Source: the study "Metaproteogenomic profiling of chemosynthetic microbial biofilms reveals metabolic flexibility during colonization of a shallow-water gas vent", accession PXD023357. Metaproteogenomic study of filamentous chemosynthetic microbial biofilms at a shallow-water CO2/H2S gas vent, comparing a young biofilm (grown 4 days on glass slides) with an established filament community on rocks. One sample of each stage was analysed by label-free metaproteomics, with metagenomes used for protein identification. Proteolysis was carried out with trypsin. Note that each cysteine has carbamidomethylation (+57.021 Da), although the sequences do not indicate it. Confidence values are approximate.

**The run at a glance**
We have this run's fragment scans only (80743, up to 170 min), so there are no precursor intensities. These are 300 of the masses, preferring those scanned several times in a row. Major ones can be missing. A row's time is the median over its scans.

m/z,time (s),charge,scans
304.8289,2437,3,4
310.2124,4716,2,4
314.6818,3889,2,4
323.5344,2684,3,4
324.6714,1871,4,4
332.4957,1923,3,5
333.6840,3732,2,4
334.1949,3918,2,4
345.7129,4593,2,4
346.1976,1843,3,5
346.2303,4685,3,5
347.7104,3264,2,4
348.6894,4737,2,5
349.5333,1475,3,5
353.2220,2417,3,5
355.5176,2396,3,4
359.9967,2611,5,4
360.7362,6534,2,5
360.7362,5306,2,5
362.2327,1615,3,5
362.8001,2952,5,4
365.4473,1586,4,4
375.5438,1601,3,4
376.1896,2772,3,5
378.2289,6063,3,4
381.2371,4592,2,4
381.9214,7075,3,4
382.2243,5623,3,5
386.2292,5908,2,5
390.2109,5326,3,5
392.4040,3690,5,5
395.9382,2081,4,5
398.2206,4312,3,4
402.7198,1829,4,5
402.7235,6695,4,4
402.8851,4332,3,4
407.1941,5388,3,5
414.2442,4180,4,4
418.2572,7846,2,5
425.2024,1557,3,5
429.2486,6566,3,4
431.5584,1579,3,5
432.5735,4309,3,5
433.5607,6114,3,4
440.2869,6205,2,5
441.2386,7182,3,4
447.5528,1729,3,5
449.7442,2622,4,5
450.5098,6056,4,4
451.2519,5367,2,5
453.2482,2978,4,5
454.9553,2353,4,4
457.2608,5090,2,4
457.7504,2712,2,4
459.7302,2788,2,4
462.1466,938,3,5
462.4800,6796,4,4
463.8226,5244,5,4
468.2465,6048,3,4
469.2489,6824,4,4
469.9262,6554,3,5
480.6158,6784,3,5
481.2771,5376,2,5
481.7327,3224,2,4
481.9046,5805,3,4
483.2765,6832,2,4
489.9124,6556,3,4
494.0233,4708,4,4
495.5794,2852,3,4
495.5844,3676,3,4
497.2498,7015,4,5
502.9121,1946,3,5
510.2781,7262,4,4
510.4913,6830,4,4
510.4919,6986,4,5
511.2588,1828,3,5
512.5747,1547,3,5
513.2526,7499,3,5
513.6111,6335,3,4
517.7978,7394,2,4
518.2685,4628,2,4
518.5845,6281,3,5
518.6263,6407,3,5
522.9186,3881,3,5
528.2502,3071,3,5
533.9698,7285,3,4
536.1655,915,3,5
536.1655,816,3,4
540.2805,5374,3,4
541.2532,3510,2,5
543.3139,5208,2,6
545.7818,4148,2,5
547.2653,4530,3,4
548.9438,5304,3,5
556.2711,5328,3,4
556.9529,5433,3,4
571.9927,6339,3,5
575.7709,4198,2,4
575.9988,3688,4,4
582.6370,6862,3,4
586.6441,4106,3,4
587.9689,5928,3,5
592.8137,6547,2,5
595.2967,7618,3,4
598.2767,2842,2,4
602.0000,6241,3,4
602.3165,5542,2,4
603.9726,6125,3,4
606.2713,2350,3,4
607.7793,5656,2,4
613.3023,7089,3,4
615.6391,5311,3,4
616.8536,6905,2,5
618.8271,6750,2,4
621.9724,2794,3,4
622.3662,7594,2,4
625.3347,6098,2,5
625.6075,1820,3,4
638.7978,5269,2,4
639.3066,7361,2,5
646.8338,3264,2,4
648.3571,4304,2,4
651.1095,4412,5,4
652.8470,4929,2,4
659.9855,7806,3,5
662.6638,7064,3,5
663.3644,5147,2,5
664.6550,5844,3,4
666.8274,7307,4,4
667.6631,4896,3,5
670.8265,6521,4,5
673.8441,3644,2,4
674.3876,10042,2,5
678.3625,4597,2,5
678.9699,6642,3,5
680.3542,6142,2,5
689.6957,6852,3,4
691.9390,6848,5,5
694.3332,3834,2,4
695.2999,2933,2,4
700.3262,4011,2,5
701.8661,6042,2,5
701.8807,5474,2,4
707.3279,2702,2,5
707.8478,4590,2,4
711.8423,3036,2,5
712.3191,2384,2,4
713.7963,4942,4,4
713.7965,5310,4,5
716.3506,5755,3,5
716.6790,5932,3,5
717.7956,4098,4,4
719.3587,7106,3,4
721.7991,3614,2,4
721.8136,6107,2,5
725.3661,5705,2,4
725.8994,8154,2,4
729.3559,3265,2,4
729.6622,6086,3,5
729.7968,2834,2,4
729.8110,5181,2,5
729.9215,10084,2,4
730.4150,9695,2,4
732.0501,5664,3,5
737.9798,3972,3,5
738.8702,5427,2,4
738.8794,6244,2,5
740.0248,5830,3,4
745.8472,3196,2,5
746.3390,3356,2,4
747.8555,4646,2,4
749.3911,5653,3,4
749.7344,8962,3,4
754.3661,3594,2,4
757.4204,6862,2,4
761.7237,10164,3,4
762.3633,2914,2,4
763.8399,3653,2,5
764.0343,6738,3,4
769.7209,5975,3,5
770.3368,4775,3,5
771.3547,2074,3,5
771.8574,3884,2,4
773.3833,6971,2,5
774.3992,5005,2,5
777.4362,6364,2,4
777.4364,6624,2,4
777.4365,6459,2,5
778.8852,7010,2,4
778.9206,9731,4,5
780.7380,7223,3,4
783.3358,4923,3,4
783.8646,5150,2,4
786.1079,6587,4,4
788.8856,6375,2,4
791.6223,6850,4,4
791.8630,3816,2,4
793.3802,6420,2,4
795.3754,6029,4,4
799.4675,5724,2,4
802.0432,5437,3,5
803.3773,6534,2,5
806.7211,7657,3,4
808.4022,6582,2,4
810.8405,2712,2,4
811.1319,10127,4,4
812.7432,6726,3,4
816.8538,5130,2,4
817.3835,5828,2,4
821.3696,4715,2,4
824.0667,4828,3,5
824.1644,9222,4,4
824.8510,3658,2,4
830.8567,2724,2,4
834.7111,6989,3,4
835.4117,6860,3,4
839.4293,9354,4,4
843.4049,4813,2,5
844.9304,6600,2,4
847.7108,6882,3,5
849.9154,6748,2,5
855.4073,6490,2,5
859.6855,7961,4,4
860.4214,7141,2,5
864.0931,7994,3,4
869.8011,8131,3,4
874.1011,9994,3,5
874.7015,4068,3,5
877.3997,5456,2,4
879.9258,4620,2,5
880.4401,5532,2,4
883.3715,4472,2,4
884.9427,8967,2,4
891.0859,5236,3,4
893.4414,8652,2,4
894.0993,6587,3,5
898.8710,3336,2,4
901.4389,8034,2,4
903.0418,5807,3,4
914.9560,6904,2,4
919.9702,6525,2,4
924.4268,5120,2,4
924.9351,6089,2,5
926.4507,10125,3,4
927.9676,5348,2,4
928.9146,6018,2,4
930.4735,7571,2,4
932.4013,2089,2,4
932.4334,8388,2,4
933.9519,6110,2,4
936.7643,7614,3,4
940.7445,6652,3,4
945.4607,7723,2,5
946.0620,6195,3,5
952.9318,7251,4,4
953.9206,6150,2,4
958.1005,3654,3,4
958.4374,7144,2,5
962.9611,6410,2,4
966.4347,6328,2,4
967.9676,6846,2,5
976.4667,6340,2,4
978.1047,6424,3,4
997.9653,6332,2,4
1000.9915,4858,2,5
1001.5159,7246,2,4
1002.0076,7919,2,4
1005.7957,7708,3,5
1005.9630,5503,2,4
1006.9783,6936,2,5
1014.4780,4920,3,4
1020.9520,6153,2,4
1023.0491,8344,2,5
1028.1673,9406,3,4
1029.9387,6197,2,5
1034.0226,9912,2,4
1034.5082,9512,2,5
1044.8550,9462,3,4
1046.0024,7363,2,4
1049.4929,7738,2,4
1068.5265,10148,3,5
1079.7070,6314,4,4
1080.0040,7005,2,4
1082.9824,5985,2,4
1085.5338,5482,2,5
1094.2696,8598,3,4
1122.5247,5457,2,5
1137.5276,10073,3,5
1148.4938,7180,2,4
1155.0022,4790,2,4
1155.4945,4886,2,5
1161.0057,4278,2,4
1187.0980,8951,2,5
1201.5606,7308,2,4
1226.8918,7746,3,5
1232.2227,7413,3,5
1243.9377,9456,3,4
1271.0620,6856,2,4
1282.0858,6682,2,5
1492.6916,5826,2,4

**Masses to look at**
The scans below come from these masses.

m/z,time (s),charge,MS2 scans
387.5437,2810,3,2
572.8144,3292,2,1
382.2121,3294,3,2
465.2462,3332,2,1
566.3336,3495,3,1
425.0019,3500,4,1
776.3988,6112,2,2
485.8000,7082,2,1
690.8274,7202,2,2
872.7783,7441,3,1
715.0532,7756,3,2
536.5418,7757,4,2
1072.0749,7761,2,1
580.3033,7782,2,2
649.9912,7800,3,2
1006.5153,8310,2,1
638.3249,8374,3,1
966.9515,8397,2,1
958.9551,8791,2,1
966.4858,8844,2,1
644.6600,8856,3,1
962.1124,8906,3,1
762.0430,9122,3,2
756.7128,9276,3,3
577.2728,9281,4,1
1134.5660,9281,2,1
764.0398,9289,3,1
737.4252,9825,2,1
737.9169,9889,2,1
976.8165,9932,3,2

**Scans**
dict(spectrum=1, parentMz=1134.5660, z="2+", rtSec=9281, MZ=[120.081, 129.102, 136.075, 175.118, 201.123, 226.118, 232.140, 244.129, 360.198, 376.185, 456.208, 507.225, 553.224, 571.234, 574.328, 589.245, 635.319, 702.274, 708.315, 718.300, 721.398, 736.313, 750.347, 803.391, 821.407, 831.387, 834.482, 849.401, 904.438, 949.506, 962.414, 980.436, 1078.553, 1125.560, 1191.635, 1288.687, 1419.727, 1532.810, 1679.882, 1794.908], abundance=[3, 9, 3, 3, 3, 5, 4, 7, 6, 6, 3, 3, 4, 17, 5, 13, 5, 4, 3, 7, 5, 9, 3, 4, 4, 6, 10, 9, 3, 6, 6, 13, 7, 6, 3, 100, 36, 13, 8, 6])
Proposed peptide: ETDKDFLMPIEDIFTIQGR
Estimated probability: 99%
Annotated peaks: 175.118: y1, 232.140: y2, 360.198: y3, 574.328: y5, 721.398: y6, 834.482: y7, 949.506: y8, 1078.553: y9, 1191.635: y10, 1288.687: y11, 1419.727: y12, 1532.810: y13, 1679.882: y14, 1794.908: y15, 589.245: b5, 736.313: b6, 849.401: b7, 980.436: b8, 456.208: b4-H2O, 571.234: b5-H2O, 718.300: b6-H2O, 831.387: b7-H2O, 708.315: a6, 821.407: a7, 1125.560: prec-H2O²⁺, 244.129: int. DK, 376.185: int. DFL, 507.225: int. DFLM, 120.081: imm. F

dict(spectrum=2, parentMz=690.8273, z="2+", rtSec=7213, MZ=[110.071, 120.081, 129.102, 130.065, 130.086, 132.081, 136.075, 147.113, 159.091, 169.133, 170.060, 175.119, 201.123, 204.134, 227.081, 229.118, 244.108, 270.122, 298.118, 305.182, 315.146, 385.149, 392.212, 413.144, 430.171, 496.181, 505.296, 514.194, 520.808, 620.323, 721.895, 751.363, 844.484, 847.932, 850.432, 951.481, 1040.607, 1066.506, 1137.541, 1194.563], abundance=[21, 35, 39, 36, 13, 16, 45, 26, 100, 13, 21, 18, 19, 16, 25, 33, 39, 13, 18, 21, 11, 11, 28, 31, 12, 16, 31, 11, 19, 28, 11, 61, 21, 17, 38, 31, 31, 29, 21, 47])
Proposed peptide: WGADTVMDLSTGK
Estimated probability: 99%
Annotated peaks: 147.113: y1, 204.134: y2, 305.182: y3, 392.212: y4, 505.296: y5, 620.323: y6, 751.363: y7, 850.432: y8, 951.481: y9, 1066.506: y10, 1137.541: y11, 1194.563: y12, 244.108: b2, 315.146: b3, 430.171: b4, 129.102: y1-H2O, 130.086: y1-NH3, 201.123: int. TV, 229.118: int. DL, 159.091: imm. W

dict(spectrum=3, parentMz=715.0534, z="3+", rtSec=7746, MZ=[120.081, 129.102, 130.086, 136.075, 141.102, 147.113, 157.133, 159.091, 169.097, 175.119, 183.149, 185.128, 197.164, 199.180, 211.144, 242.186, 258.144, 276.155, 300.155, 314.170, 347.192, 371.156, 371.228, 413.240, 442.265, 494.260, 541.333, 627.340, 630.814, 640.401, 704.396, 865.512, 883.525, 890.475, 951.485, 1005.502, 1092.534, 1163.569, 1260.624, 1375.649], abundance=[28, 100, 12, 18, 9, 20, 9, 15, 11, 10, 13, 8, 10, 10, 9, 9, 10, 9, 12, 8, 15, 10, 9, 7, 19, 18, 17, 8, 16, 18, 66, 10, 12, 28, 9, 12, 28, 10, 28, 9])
Proposed peptide: KLEAVVKDPASDWPLFAEK
Estimated probability: 99%
Annotated peaks: 147.113: y1, 276.155: y2, 347.192: y3, 494.260: y4, 704.396: y6, 890.475: y7, 1005.502: y8, 1092.534: y9, 1163.569: y10, 1260.624: y11, 630.814: y11²⁺, 1375.649: y12, 951.485: y17²⁺, 242.186: b2, 371.228: b3, 442.265: b4, 541.333: b5, 640.401: b6, 883.525: b8, 627.340: b12²⁺, 129.102: y1-H2O, 130.086: y1-NH3, 258.144: y2-H2O, 865.512: b8-H2O, 141.102: int. PA-CO, 169.097: int. PA, 183.149: int. PL-CO, 211.144: int. PL, 300.155: int. EAV, 314.170: int. LEA, 371.156: int. DPAS, 413.240: int. LEAV, 120.081: imm. F, 159.091: imm. W

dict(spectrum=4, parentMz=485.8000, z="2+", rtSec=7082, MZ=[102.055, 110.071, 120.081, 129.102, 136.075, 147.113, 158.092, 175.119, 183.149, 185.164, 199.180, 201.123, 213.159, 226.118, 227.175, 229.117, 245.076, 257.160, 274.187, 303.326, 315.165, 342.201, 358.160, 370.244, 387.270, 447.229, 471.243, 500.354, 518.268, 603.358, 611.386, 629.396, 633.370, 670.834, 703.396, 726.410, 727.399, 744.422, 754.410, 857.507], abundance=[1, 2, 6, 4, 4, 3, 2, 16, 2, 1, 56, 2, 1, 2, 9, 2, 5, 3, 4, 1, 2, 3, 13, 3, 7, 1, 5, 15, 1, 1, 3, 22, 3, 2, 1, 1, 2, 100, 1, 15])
Proposed peptide: LIDELLVR
Estimated probability: 99%
Annotated peaks: 175.119: y1, 274.187: y2, 387.270: y3, 500.354: y4, 629.396: y5, 744.422: y6, 857.507: y7, 227.175: b2, 342.201: b3, 471.243: b4, 158.092: y1-NH3, 257.160: y2-NH3, 370.244: y3-NH3, 611.386: y5-H2O, 726.410: y6-H2O, 727.399: y6-NH3, 199.180: a2, 185.164: int. LV-CO, 201.123: int. ID-CO, 213.159: int. LV, 229.117: int. ID, 245.076: int. DE, 358.160: int. IDE, 102.055: imm. E

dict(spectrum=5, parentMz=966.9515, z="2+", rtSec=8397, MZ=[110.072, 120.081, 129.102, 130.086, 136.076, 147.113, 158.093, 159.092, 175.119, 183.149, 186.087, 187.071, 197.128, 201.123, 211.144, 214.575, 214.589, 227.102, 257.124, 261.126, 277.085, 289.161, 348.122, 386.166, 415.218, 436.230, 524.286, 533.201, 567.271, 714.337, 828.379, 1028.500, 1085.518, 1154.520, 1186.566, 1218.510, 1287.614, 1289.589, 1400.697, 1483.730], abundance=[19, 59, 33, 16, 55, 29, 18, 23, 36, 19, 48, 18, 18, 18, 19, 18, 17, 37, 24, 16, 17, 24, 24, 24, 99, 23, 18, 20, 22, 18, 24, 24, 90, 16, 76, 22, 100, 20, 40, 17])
Proposed peptide: NAAEM[Oxidation]LTTGSLNFMFNR
Estimated probability: 99%
Annotated peaks: 175.119: y1, 289.161: y2, 436.230: y3, 567.271: y4, 714.337: y5, 828.379: y6, 1028.500: y8, 1085.518: y9, 1186.566: y10, 1287.614: y11, 1400.697: y12, 186.087: b2, 257.124: b3, 386.166: b4, 533.201: b5, 1483.730: y13-CH4SO, 158.093: a2, 201.123: int. SL, 261.126: int. M[Oxidation]L, 277.085: int. EM[Oxidation], 348.122: int. AEM[Oxidation], 120.081: imm. F

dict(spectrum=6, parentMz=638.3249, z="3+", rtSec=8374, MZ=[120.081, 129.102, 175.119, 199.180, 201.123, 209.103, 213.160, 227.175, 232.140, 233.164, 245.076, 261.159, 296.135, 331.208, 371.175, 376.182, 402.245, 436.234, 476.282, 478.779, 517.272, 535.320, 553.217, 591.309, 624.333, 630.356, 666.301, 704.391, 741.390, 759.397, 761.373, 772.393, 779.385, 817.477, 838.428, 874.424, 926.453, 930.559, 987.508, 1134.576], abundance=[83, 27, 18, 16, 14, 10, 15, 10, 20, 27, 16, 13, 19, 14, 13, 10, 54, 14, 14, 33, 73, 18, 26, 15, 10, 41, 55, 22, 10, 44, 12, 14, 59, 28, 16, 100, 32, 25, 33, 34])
Proposed peptide: AHSPCIIFIDEIDAVGR
Estimated probability: 99%
Annotated peaks: 175.119: y1, 232.140: y2, 331.208: y3, 402.245: y4, 517.272: y5, 630.356: y6, 759.397: y7, 874.424: y8, 987.508: y9, 1134.576: y10, 624.333: y11²⁺, 209.103: b2, 296.135: b3, 553.217: b5, 666.301: b6, 779.385: b7, 926.453: b8, 741.390: y7-H2O, 761.373: b7-H2O, 199.180: int. II-CO, 227.175: int. II, 233.164: int. IF-CO, 245.076: int. DE, 261.159: int. IF, 371.175: int. PCI, 120.081: imm. F

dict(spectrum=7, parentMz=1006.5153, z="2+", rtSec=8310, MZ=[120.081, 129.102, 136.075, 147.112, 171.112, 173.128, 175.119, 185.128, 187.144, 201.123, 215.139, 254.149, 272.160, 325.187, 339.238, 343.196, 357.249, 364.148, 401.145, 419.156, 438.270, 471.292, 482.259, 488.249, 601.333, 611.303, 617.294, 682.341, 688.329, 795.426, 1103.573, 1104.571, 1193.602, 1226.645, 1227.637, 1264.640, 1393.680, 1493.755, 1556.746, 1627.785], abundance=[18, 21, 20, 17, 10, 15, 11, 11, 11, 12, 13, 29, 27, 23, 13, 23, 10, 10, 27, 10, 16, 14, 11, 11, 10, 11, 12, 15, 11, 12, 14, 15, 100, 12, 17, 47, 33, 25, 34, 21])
Proposed peptide: LGTIAYEAPTAELAEFTSK
Estimated probability: 99%
Annotated peaks: 147.112: y1, 482.259: y4, 611.303: y5, 682.341: y6, 795.426: y7, 1193.602: y11, 1264.640: y12, 1393.680: y13, 1556.746: y14, 1627.785: y15, 171.112: b2, 272.160: b3, 129.102: y1-H2O, 254.149: b3-H2O, 438.270: b5-H2O, 601.333: b6-H2O, 185.128: int. IA, 187.144: int. TI-CO, 215.139: int. TI, 343.196: int. GTIA, 364.148: int. AYE, 120.081: imm. F, 136.075: imm. Y

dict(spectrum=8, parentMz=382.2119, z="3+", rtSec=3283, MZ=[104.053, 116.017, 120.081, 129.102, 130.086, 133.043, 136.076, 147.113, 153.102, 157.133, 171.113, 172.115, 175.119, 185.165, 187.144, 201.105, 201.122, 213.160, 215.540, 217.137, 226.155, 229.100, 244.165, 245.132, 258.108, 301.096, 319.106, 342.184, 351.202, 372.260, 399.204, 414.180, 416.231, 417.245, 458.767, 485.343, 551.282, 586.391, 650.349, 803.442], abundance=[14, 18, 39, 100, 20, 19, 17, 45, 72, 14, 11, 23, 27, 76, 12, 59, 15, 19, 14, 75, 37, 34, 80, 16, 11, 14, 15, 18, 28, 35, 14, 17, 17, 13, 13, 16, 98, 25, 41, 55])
Proposed peptide: PMLGCTIKPK
Estimated probability: 99%
Annotated peaks: 147.113: y1, 244.165: y2, 372.260: y3, 485.343: y4, 586.391: y5, 803.442: y7, 458.767: y8²⁺, 229.100: b2, 342.184: b3, 399.204: b4, 129.102: y1-H2O, 130.086: y1-NH3, 226.155: y2-H2O, 201.105: a2, 301.096: int. GCT-H2O, 319.106: int. GCT, 104.053: imm. M, 133.043: imm. C(cam)

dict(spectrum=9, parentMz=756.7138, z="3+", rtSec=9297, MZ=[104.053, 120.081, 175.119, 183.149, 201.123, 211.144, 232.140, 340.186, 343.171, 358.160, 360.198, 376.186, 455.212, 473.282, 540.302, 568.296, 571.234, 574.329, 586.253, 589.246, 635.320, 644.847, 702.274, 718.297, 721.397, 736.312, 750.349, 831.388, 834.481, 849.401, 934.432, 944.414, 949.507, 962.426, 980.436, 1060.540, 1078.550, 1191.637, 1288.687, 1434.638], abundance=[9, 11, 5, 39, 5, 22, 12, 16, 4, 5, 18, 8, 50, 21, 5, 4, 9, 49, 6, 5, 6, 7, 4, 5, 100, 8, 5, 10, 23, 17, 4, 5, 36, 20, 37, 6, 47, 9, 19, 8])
The same neutral mass as scan 1, at another charge and at about the same time. Recurring here: scan 1's y3, y5, y6, y7, y8, y9, y10 and y11.
Proposed peptide: ETDKDFLMPIEDIFTIQGR
Estimated probability: 99%
Annotated peaks: 175.119: y1, 232.140: y2, 360.198: y3, 473.282: y4, 574.329: y5, 721.397: y6, 834.481: y7, 949.507: y8, 1078.550: y9, 1191.637: y10, 1288.687: y11, 644.847: y11²⁺, 589.246: b5, 736.312: b6, 849.401: b7, 980.436: b8, 1434.638: b12, 343.171: y3-NH3, 1060.540: y9-H2O, 571.234: b5-H2O, 718.297: b6-H2O, 831.388: b7-H2O, 962.426: b8-H2O, 183.149: int. PI-CO, 211.144: int. PI, 340.186: int. PIE, 358.160: int. IED, 376.186: int. DFL, 455.212: int. PIED, 568.296: int. PIEDI, 104.053: imm. M, 120.081: imm. F

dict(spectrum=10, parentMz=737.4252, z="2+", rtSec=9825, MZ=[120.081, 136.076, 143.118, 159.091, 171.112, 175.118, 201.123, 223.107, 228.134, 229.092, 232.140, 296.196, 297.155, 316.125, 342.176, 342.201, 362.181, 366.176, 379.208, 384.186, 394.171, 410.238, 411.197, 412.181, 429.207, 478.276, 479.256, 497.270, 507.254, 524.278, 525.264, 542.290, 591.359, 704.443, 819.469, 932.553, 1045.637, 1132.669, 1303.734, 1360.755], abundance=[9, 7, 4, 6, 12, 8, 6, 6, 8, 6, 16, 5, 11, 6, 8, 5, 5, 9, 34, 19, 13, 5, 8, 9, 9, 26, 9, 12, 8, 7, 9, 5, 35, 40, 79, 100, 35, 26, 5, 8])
Proposed peptide: LGGNSLLDILVFGR
Estimated probability: 99%
Annotated peaks: 175.118: y1, 232.140: y2, 379.208: y3, 478.276: y4, 591.359: y5, 704.443: y6, 819.469: y7, 410.238: y7²⁺, 932.553: y8, 1045.637: y9, 1132.669: y10, 1303.734: y12, 1360.755: y13, 171.112: b2, 228.134: b3, 342.176: b4, 429.207: b5, 542.290: b6, 362.181: y3-NH3, 411.197: b5-H2O, 412.181: b5-NH3, 524.278: b6-H2O, 525.264: b6-NH3, 143.118: a2, 201.123: int. SL, 229.092: int. GGN, 316.125: int. GGNS, 342.201: int. LLD, 120.081: imm. F

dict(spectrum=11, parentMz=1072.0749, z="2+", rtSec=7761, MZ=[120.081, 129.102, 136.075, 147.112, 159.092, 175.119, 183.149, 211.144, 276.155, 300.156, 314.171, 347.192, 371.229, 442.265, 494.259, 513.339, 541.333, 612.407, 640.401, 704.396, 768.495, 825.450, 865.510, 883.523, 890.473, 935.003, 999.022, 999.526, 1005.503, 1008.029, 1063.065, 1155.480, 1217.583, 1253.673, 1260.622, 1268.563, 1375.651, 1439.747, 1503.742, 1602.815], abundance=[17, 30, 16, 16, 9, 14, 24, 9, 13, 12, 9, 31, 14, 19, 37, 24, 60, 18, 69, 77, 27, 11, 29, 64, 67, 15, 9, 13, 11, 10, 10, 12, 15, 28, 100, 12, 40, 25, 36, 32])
Same neutral mass as scan 3, at another charge and at about the same time. Shared peaks include that scan's y2, y3, y4, y6, y7, y8, y11 and y12.
Proposed peptide: KLEAVVKDPASDWPLFAEK
Estimated probability: 99%
Annotated peaks: 147.112: y1, 276.155: y2, 347.192: y3, 494.259: y4, 704.396: y6, 890.473: y7, 1005.503: y8, 1260.622: y11, 1375.651: y12, 1503.742: y13, 1602.815: y14, 1008.029: y18²⁺, 371.229: b3, 442.265: b4, 541.333: b5, 640.401: b6, 768.495: b7, 883.523: b8, 1253.673: b12, 1439.747: b13, 825.450: b15²⁺, 999.022: b18²⁺, 129.102: y1-H2O, 865.510: b8-H2O, 513.339: a5, 612.407: a6, 1063.065: prec-H2O²⁺, 183.149: int. PL-CO, 211.144: int. PL, 300.156: int. EAV, 314.171: int. LEA, 120.081: imm. F, 159.092: imm. W, 999.526: b18²⁺ iso1

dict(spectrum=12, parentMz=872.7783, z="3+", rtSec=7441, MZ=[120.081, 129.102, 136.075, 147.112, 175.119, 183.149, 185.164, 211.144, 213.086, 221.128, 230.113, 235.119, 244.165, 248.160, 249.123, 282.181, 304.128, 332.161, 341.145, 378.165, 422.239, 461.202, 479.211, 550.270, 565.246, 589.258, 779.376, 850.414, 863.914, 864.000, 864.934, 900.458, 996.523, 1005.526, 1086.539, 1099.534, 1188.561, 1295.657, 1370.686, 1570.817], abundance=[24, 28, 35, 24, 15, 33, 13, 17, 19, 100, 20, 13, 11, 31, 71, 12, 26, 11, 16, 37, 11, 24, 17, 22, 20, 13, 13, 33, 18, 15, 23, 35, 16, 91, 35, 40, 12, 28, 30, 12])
Proposed peptide: none found

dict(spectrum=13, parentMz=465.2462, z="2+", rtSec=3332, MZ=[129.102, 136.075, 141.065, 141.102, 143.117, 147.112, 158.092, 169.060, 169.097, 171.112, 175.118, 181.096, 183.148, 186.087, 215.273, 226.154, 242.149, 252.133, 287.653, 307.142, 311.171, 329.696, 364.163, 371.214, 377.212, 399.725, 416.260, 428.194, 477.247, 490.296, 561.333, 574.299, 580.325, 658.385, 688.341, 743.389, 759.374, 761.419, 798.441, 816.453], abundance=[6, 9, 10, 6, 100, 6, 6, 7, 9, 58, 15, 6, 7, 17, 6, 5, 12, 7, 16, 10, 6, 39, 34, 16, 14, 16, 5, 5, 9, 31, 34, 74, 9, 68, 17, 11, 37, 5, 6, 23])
Proposed peptide: GIANPIGCK
Estimated probability: 99%
Annotated peaks: 147.112: y1, 307.142: y2, 364.163: y3, 477.247: y4, 574.299: y5, 287.653: y5²⁺, 688.341: y6, 759.374: y7, 171.112: b2, 242.149: b3, 129.102: y1-H2O, 143.117: a2, 158.092: int. AN-CO, 186.087: int. AN, 428.194: int. PIGC

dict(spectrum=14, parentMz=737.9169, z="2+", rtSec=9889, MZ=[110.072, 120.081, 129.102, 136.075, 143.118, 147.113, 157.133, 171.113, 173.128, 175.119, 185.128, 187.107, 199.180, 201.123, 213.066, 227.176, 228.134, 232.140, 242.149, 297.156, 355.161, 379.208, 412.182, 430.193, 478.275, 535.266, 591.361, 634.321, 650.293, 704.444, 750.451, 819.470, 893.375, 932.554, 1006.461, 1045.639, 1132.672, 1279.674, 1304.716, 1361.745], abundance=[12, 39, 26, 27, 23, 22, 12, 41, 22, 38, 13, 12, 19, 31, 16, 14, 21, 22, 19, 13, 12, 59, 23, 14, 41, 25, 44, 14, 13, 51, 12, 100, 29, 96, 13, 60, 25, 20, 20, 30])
Against scan 10, this peptide measures about 0.98 Da heavier. Recurring here: that scan's y3, y4, y5, y6, y7, y8, y9 and y10. Moved by the same mass: that scan's b5 to 430.193, y12 to 1304.716, y13 to 1361.745.
Proposed peptide: LGGN[Deamidated]SLLDILVFGR
Estimated probability: 99%
Annotated peaks: 175.119: y1, 232.140: y2, 379.208: y3, 478.275: y4, 591.361: y5, 704.444: y6, 819.470: y7, 932.554: y8, 1045.639: y9, 1132.672: y10, 1304.716: y12, 1361.745: y13, 171.113: b2, 228.134: b3, 430.193: b5, 412.182: b5-H2O, 143.118: a2, 173.128: int. SL-CO, 199.180: int. LL-CO, 201.123: int. SL, 227.176: int. LL, 120.081: imm. F

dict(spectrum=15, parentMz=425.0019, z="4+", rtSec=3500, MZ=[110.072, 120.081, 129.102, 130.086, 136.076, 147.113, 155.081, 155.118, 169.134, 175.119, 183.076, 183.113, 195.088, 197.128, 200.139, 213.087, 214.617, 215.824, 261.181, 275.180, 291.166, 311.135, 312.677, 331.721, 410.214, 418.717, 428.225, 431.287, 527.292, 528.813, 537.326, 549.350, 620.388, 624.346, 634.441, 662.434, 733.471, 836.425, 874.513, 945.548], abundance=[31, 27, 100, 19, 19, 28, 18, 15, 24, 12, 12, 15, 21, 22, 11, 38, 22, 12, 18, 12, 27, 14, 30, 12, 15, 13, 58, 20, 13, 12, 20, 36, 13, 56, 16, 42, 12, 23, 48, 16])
Proposed peptide: KAPVRPVLPDPVHGSK
Estimated probability: 90%
Annotated peaks: 147.113: y1, 291.166: y3, 428.225: y4, 214.617: y4²⁺, 527.292: y5, 624.346: y6, 312.677: y6²⁺, 836.425: y8, 418.717: y8²⁺, 200.139: b2, 431.287: b8²⁺, 537.326: b10²⁺, 129.102: y1-H2O, 130.086: y1-NH3, 410.214: y4-H2O, 183.113: b2-NH3, 528.813: b10-NH3²⁺, 169.134: int. PV-CO, 195.088: int. HG, 197.128: int. PV, 213.087: int. PD, 549.350: int. PVRPV, 662.434: int. PVRPVL, 110.072: imm. H

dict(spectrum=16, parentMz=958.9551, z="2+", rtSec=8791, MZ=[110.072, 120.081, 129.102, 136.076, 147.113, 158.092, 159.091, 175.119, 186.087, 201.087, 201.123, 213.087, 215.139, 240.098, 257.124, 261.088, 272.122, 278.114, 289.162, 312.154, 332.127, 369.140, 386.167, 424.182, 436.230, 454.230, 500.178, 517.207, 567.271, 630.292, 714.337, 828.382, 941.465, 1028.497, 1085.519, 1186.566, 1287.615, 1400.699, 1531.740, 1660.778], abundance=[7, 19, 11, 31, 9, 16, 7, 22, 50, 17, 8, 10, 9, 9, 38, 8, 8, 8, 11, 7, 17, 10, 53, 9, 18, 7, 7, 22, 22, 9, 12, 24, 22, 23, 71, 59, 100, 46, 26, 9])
Against scan 5, the neutral mass is about 15.99 Da lighter. Recurring here: scan 5's y4, y5, y6, y8, y9, y10, y11 and y12. Moved by the same mass: scan 5's b5 to 517.207.
Proposed peptide: NAAEMLTTGSLNFMFNR
Estimated probability: 99%
Annotated peaks: 175.119: y1, 289.162: y2, 436.230: y3, 567.271: y4, 714.337: y5, 828.382: y6, 941.465: y7, 1028.497: y8, 1085.519: y9, 1186.566: y10, 1287.615: y11, 1400.699: y12, 1531.740: y13, 1660.778: y14, 186.087: b2, 257.124: b3, 386.167: b4, 517.207: b5, 630.292: b6, 240.098: b3-NH3, 369.140: b4-NH3, 500.178: b5-NH3, 158.092: a2, 201.087: int. AE, 201.123: int. SL, 215.139: int. LT, 261.088: int. EM, 272.122: int. AAE, 332.127: int. AEM, 120.081: imm. F

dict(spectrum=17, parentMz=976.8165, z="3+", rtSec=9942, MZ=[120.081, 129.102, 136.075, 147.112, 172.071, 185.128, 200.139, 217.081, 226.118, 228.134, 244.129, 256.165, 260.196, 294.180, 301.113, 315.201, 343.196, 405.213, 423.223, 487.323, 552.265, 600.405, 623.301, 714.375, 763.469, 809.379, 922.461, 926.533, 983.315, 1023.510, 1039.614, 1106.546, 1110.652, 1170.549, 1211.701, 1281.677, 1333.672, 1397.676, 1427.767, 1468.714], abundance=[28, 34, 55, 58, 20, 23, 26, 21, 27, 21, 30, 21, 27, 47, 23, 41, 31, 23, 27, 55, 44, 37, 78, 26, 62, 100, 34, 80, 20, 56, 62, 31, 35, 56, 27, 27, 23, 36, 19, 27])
Proposed peptide: VSGVSGNLSSVGSDTLANLM[Oxidation]TLWAEEFK
Estimated probability: 99%
Annotated peaks: 147.112: y1, 294.180: y2, 423.223: y3, 552.265: y4, 623.301: y5, 809.379: y6, 922.461: y7, 1023.510: y8, 1170.549: y9, 1397.676: y11, 1468.714: y12, 244.129: b3, 343.196: b4, 714.375: b8, 129.102: y1-H2O, 405.213: y3-H2O, 1106.546: y9-CH4SO, 1333.672: y11-CH4SO, 226.118: b3-H2O, 315.201: a4, 172.071: int. GN, 185.128: int. LA, 200.139: int. NL-CO, 217.081: int. DT, 228.134: int. NL, 120.081: imm. F

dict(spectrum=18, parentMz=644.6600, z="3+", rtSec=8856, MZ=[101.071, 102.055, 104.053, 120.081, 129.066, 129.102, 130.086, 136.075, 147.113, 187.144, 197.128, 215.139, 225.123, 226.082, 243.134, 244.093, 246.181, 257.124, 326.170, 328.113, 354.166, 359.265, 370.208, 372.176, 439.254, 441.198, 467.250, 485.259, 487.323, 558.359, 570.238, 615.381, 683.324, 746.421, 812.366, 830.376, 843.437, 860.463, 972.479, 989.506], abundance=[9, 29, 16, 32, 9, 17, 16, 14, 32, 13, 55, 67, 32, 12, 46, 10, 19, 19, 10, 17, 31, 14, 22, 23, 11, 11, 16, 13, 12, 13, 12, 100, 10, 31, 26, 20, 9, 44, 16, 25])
Proposed peptide: EIELEDTLENMGAQLVK
Estimated probability: 99%
Annotated peaks: 147.113: y1, 246.181: y2, 359.265: y3, 487.323: y4, 558.359: y5, 615.381: y6, 746.421: y7, 860.463: y8, 989.506: y9, 243.134: b2, 372.176: b3, 485.259: b4, 830.376: b7, 129.102: y1-H2O, 130.086: y1-NH3, 843.437: y8-NH3, 972.479: y9-NH3, 225.123: b2-H2O, 354.166: b3-H2O, 467.250: b4-H2O, 812.366: b7-H2O, 102.055: a1, 215.139: a2, 129.066: int. GA, 226.082: int. EN-H2O, 244.093: int. EN, 257.124: int. GAQ, 370.208: int. GAQL, 101.071: imm. Q, 104.053: imm. M

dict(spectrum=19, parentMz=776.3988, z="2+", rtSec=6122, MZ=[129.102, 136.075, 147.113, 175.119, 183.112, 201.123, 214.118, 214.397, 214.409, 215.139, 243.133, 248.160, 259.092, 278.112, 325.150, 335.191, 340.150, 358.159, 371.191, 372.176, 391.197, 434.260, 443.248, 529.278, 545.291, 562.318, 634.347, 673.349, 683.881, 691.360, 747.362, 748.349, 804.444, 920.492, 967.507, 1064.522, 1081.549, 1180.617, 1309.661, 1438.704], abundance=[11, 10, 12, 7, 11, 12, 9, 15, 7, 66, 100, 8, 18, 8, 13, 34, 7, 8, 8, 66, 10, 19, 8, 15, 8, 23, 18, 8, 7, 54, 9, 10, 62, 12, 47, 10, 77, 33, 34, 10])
Proposed peptide: IEEVNYIEQVSTK
Estimated probability: 90%
Annotated peaks: 147.113: y1, 248.160: y2, 335.191: y3, 434.260: y4, 562.318: y5, 691.360: y6, 804.444: y7, 967.507: y8, 1081.549: y9, 1180.617: y10, 1309.661: y11, 1438.704: y12, 243.133: b2, 372.176: b3, 748.349: b6, 129.102: y1-H2O, 545.291: y5-NH3, 673.349: y6-H2O, 1064.522: y9-NH3, 215.139: a2, 214.118: int. VN, 259.092: int. EE, 278.112: int. NY, 340.150: int. EEV-H2O, 358.159: int. EEV, 371.191: int. IEQ, 391.197: int. NYI, 136.075: imm. Y

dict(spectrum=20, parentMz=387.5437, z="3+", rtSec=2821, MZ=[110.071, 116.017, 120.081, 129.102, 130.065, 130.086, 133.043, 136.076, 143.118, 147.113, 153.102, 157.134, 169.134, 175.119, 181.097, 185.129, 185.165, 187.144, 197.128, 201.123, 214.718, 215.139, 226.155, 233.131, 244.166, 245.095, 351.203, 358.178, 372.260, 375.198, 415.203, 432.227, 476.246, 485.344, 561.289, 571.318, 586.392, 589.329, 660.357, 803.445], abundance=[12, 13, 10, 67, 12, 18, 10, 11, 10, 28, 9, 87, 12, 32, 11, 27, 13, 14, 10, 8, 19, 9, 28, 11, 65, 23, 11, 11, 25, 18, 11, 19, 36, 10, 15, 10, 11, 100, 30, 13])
Relative to scan 8, the neutral mass is about 16.00 Da heavier. The peaks in common include that scan's y1, y2, y3, y4, y5 and y7. Shifted by that mass: scan 8's b2 to 245.095, b3 to 358.178, b4 to 415.203.
Proposed peptide: PM[Oxidation]LGCTIKPK
Estimated probability: 90%
Other contenders: P[Oxidation]MLGCTIKPK 5%
The peaks do not settle the modification site.
Annotated peaks, assuming the first: 147.113: y1, 244.166: y2, 372.260: y3, 485.344: y4, 586.392: y5, 803.445: y7, 245.095: b2, 358.178: b3, 415.203: b4, 129.102: y1-H2O, 130.086: y1-NH3, 226.155: y2-H2O, 181.097: b2-CH4SO, 351.203: b4-CH4SO, 133.043: imm. C(cam)

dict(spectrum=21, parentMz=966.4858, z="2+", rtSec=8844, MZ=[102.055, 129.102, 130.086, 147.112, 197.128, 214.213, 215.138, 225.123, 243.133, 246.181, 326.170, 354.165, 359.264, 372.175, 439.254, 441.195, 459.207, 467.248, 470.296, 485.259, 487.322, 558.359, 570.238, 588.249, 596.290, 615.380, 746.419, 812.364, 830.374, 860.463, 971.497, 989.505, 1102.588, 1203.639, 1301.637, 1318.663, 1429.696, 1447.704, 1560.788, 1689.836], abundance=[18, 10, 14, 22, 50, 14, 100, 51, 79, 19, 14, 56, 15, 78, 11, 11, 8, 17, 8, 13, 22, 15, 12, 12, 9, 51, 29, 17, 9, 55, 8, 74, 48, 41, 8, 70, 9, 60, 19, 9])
Same neutral mass as scan 18, at another charge and at about the same time. Recurring here: that scan's y2, y3, y4, y5, y6, y7, y8 and y9.
Proposed peptide: EIELEDTLENMGAQLVK
Estimated probability: 99%
Annotated peaks: 147.112: y1, 246.181: y2, 359.264: y3, 487.322: y4, 558.359: y5, 615.380: y6, 746.419: y7, 860.463: y8, 989.505: y9, 1102.588: y10, 1203.639: y11, 1318.663: y12, 1447.704: y13, 1560.788: y14, 1689.836: y15, 243.133: b2, 372.175: b3, 485.259: b4, 830.374: b7, 129.102: y1-H2O, 130.086: y1-NH3, 470.296: y4-NH3, 971.497: y9-H2O, 1301.637: y12-NH3, 1429.696: y13-H2O, 225.123: b2-H2O, 354.165: b3-H2O, 467.248: b4-H2O, 596.290: b5-H2O, 812.364: b7-H2O, 102.055: a1, 215.138: a2, 459.207: int. LEDT

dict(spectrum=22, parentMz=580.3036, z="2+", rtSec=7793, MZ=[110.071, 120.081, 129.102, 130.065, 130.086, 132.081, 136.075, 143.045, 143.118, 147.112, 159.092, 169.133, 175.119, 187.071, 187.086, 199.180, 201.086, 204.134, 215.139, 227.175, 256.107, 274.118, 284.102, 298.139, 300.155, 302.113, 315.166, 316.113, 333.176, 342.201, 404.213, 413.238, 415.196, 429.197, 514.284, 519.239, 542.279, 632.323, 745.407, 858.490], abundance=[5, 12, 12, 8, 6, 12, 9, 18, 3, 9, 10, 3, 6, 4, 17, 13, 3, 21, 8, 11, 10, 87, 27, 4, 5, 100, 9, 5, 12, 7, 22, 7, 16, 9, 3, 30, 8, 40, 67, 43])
Proposed peptide: DWILIDAEGK
Estimated probability: 99%
Annotated peaks: 147.112: y1, 204.134: y2, 333.176: y3, 404.213: y4, 519.239: y5, 632.323: y6, 745.407: y7, 858.490: y8, 302.113: b2, 415.196: b3, 129.102: y1-H2O, 130.086: y1-NH3, 315.166: y3-H2O, 284.102: b2-H2O, 274.118: a2, 187.071: int. DA, 199.180: int. IL-CO, 201.086: int. AE, 227.175: int. IL, 300.155: int. IDA, 316.113: int. DAE, 342.201: int. LID, 413.238: int. LIDA, 429.197: int. IDAE, 159.092: imm. W

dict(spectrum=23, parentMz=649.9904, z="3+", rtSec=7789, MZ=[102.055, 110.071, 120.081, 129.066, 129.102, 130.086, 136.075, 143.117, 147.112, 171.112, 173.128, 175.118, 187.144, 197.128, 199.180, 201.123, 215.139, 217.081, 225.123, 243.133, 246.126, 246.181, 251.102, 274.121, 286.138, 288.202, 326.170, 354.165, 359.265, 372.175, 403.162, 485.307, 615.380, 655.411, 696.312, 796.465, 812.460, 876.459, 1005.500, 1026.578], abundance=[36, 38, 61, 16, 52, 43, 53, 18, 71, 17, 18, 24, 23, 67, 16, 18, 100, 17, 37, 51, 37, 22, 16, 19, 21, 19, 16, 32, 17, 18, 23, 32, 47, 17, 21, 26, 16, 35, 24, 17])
Relative to scan 18, the neutral mass is about 15.99 Da heavier. Recurring here: that scan's b2, b3, y1, y2, y3 and y6. Shifted by that mass: scan 18's y8 to 876.459, y9 to 1005.500.
Proposed peptide: EIELEDTLENM[Oxidation]GAQLVK
Estimated probability: 99%
Annotated peaks: 147.112: y1, 246.181: y2, 359.265: y3, 615.380: y6, 876.459: y8, 1005.500: y9, 243.133: b2, 372.175: b3, 129.102: y1-H2O, 130.086: y1-NH3, 812.460: y8-CH4SO, 225.123: b2-H2O, 354.165: b3-H2O, 102.055: a1, 215.139: a2, 129.066: int. GA, 217.081: int. DT

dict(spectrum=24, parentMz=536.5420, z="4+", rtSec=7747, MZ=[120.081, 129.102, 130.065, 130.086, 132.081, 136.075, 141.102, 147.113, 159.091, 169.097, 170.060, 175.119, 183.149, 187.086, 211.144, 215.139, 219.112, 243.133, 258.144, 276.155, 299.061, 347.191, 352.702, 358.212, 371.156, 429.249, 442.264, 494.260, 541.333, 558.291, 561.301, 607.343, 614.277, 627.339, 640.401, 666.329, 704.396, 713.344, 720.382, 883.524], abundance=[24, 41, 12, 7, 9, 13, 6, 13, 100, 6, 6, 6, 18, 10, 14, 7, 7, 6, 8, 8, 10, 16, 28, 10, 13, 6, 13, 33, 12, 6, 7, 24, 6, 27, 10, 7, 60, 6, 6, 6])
The same neutral mass as scan 3, in a different charge state and at about the same time. Recurring here: scan 3's b6, b8, b12²⁺, y1, y2, y3, y4 and y6.
Proposed peptide: KLEAVVKDPASDWPLFAEK
Estimated probability: 99%
Annotated peaks: 147.113: y1, 276.155: y2, 347.191: y3, 494.260: y4, 607.343: y5, 704.396: y6, 352.702: y6²⁺, 442.264: b4, 541.333: b5, 640.401: b6, 883.524: b8, 627.339: b12²⁺, 720.382: b13²⁺, 129.102: y1-H2O, 130.086: y1-NH3, 258.144: y2-H2O, 141.102: int. PA-CO, 169.097: int. PA, 183.149: int. PL-CO, 211.144: int. PL, 215.139: int. LE-CO, 219.112: int. FA, 243.133: int. LE, 358.212: int. PLF, 371.156: int. DPAS, 429.249: int. PLFA, 558.291: int. PLFAE, 120.081: imm. F, 159.091: imm. W

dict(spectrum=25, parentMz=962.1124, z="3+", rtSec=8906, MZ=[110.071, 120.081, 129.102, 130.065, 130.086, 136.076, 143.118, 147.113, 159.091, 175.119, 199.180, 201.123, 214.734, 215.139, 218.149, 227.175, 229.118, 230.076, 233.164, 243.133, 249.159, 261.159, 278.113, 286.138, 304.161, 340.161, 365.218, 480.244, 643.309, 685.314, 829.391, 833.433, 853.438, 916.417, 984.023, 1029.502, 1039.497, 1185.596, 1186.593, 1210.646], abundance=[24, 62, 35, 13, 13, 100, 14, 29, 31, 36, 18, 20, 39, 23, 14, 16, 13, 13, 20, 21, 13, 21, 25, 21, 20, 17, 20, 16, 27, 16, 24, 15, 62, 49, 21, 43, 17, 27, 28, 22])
Proposed peptide: IDNEQVEVYNYSNEGVLSWYDFAK as its M+2 isotope
Estimated probability: 90%
Annotated peaks: 147.113: y1, 218.149: y2, 365.218: y3, 480.244: y4, 643.309: y5, 829.391: y6, 916.417: y7, 1029.502: y8, 1185.596: y10, 229.118: b2, 129.102: y1-H2O, 130.086: y1-NH3, 201.123: a2, 230.076: int. DN, 278.113: int. YN, 286.138: int. EGV, 120.081: imm. F, 136.076: imm. Y, 159.091: imm. W, 1186.593: y10 iso1

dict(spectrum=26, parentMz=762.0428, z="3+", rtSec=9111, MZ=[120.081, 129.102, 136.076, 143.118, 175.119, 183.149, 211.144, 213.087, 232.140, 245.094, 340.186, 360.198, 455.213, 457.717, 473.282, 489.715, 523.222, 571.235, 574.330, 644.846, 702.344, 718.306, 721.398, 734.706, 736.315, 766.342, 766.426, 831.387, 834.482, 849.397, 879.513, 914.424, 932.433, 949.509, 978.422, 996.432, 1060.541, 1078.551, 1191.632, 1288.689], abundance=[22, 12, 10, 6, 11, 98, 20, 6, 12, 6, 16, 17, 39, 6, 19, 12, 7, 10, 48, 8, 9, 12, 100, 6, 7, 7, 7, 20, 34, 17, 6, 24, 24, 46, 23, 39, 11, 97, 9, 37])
Against scan 9, the neutral mass is about 15.99 Da heavier. The peaks in common include scan 9's y5, y6, y7, y8, y9, y10, y11 and y11²⁺. Moved by the same mass: that scan's b8 to 996.432.
Proposed peptide: ETDKDFLM[Oxidation]PIEDIFTIQGR
Estimated probability: 99%
Annotated peaks: 175.119: y1, 232.140: y2, 360.198: y3, 473.282: y4, 574.330: y5, 721.398: y6, 834.482: y7, 949.509: y8, 1078.551: y9, 1191.632: y10, 1288.689: y11, 644.846: y11²⁺, 736.315: b6, 849.397: b7, 996.432: b8, 1060.541: y9-H2O, 213.087: b2-H2O, 571.235: b5-H2O, 718.306: b6-H2O, 831.387: b7-H2O, 932.433: b8-CH4SO, 978.422: b8-H2O, 489.715: b8-H2O²⁺, 183.149: int. PI-CO, 211.144: int. PI, 245.094: int. M[Oxidation]P, 340.186: int. PIE, 455.213: int. PIED, 523.222: int. DFLM[Oxidation], 120.081: imm. F

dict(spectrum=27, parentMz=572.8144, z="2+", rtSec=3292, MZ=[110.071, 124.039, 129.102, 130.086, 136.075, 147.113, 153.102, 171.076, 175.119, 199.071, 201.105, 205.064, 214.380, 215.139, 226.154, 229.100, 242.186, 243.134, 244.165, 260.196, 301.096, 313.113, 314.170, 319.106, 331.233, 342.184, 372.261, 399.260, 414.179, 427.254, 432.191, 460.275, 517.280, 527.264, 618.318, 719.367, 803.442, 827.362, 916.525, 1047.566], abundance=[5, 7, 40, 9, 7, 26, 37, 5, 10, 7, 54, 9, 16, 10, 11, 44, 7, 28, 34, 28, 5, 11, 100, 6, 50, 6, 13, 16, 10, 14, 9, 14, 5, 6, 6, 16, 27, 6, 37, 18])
The same neutral mass as scan 8, at another charge and at about the same time. Shared peaks include scan 8's b2, b3, y1, y2, y3 and y7.
Proposed peptide: PMLGCTIKPK
Estimated probability: 99%
Annotated peaks: 147.113: y1, 244.165: y2, 372.261: y3, 803.442: y7, 916.525: y8, 1047.566: y9, 229.100: b2, 342.184: b3, 129.102: y1-H2O, 130.086: y1-NH3, 226.154: y2-H2O, 201.105: a2, 301.096: int. GCT-H2O, 319.106: int. GCT, 432.191: int. LGCT

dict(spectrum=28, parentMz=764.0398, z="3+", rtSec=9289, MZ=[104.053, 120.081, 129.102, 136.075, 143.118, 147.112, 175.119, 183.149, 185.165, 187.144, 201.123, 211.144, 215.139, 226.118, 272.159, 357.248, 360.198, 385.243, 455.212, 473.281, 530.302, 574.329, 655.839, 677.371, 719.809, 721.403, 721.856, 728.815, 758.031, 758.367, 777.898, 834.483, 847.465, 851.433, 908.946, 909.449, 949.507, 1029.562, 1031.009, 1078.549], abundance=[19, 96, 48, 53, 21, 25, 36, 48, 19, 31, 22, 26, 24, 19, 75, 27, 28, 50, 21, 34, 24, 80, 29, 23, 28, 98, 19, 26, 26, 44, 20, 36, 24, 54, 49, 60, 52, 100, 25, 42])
Proposed peptide: no reliable match

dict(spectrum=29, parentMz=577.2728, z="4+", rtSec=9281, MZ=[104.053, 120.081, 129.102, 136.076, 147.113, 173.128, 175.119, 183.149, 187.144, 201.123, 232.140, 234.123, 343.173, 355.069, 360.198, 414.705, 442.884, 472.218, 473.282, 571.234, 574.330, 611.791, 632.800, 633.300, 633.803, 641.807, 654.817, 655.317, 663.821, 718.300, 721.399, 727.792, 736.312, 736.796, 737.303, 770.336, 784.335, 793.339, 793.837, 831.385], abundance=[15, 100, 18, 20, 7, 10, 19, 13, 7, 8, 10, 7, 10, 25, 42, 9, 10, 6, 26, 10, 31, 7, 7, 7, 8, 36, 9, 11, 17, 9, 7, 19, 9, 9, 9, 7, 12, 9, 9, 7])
Compared with scan 9, the neutral mass is about 37.94 Da heavier. Recurring here: scan 9's b6, y1, y2, y3, y4, y5 and y6. Moved by the same mass, divided by the ion's charge: that scan's y11²⁺ to 663.821.
Proposed peptide: ETDKDFLMPIEDIFTIQGR plus a calcium ion in place of two protons (+37.947 Da), site not determined
Estimated probability: 90%
Annotated peaks: 175.119: y1, 232.140: y2, 360.198: y3, 473.282: y4, 574.330: y5, 721.399: y6, 663.821: y11²⁺, 736.312: b6, 736.796: b12²⁺, 793.339: b13²⁺, 343.173: y3-NH3, 654.817: y11-H2O²⁺, 571.234: b5-H2O, 718.300: b6-H2O, 831.385: b7-H2O, 727.792: b12-H2O²⁺, 784.335: b13-H2O²⁺, 104.053: imm. M, 120.081: imm. F, 655.317: y11-H2O²⁺ iso1, 737.303: b12²⁺ iso1, 793.837: b13²⁺ iso1

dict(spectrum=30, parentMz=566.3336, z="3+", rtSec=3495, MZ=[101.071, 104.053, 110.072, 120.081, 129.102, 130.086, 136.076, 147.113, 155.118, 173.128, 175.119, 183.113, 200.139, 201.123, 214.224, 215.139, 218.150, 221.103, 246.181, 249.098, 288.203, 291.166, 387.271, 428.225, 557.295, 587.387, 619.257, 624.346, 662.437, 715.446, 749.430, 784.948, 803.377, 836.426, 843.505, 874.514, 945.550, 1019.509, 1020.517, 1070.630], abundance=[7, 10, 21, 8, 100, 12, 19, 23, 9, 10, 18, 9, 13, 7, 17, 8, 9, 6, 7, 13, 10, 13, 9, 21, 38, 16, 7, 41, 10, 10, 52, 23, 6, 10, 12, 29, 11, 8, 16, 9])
Same neutral mass as scan 15, at another charge and at about the same time. The peaks in common include scan 15's b2, y1, y3, y4, y6 and y8.
Proposed peptide: KAPVRPVLPDPVHGSK
Estimated probability: 90%
Annotated peaks: 147.113: y1, 291.166: y3, 428.225: y4, 624.346: y6, 836.426: y8, 749.430: y14²⁺, 784.948: y15²⁺, 200.139: b2, 129.102: y1-H2O, 130.086: y1-NH3, 183.113: b2-NH3, 662.437: int. PVRPVL, 110.072: imm. H

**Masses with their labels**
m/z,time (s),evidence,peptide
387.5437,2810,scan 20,PM[Oxidation]LGCTIKPK (site uncertain)
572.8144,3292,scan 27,PMLGCTIKPK
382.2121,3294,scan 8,PMLGCTIKPK
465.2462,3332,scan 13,GIANPIGCK
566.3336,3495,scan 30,KAPVRPVLPDPVHGSK
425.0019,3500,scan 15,KAPVRPVLPDPVHGSK
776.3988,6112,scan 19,IEEVNYIEQVSTK
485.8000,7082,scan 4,LIDELLVR
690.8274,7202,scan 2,WGADTVMDLSTGK
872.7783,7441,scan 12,not assigned
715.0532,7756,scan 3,KLEAVVKDPASDWPLFAEK
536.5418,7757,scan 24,KLEAVVKDPASDWPLFAEK
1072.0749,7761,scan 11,KLEAVVKDPASDWPLFAEK
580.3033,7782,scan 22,DWILIDAEGK
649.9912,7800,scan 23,EIELEDTLENM[Oxidation]GAQLVK
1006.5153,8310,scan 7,LGTIAYEAPTAELAEFTSK
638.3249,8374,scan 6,AHSPCIIFIDEIDAVGR
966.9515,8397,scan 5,NAAEM[Oxidation]LTTGSLNFMFNR
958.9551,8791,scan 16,NAAEMLTTGSLNFMFNR
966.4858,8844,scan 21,EIELEDTLENMGAQLVK
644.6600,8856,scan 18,EIELEDTLENMGAQLVK
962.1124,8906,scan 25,IDNEQVEVYNYSNEGVLSWYDFAK as its M+2 isotope
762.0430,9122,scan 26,ETDKDFLM[Oxidation]PIEDIFTIQGR
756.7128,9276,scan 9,ETDKDFLMPIEDIFTIQGR
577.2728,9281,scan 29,"ETDKDFLMPIEDIFTIQGR, carrying a calcium ion in place of two protons (+37.947 Da) at an undetermined site"
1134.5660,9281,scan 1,ETDKDFLMPIEDIFTIQGR
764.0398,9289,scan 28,not assigned
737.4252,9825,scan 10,LGGNSLLDILVFGR
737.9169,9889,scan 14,LGGN[Deamidated]SLLDILVFGR
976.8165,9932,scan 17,VSGVSGNLSSVGSDTLANLM[Oxidation]TLWAEEFK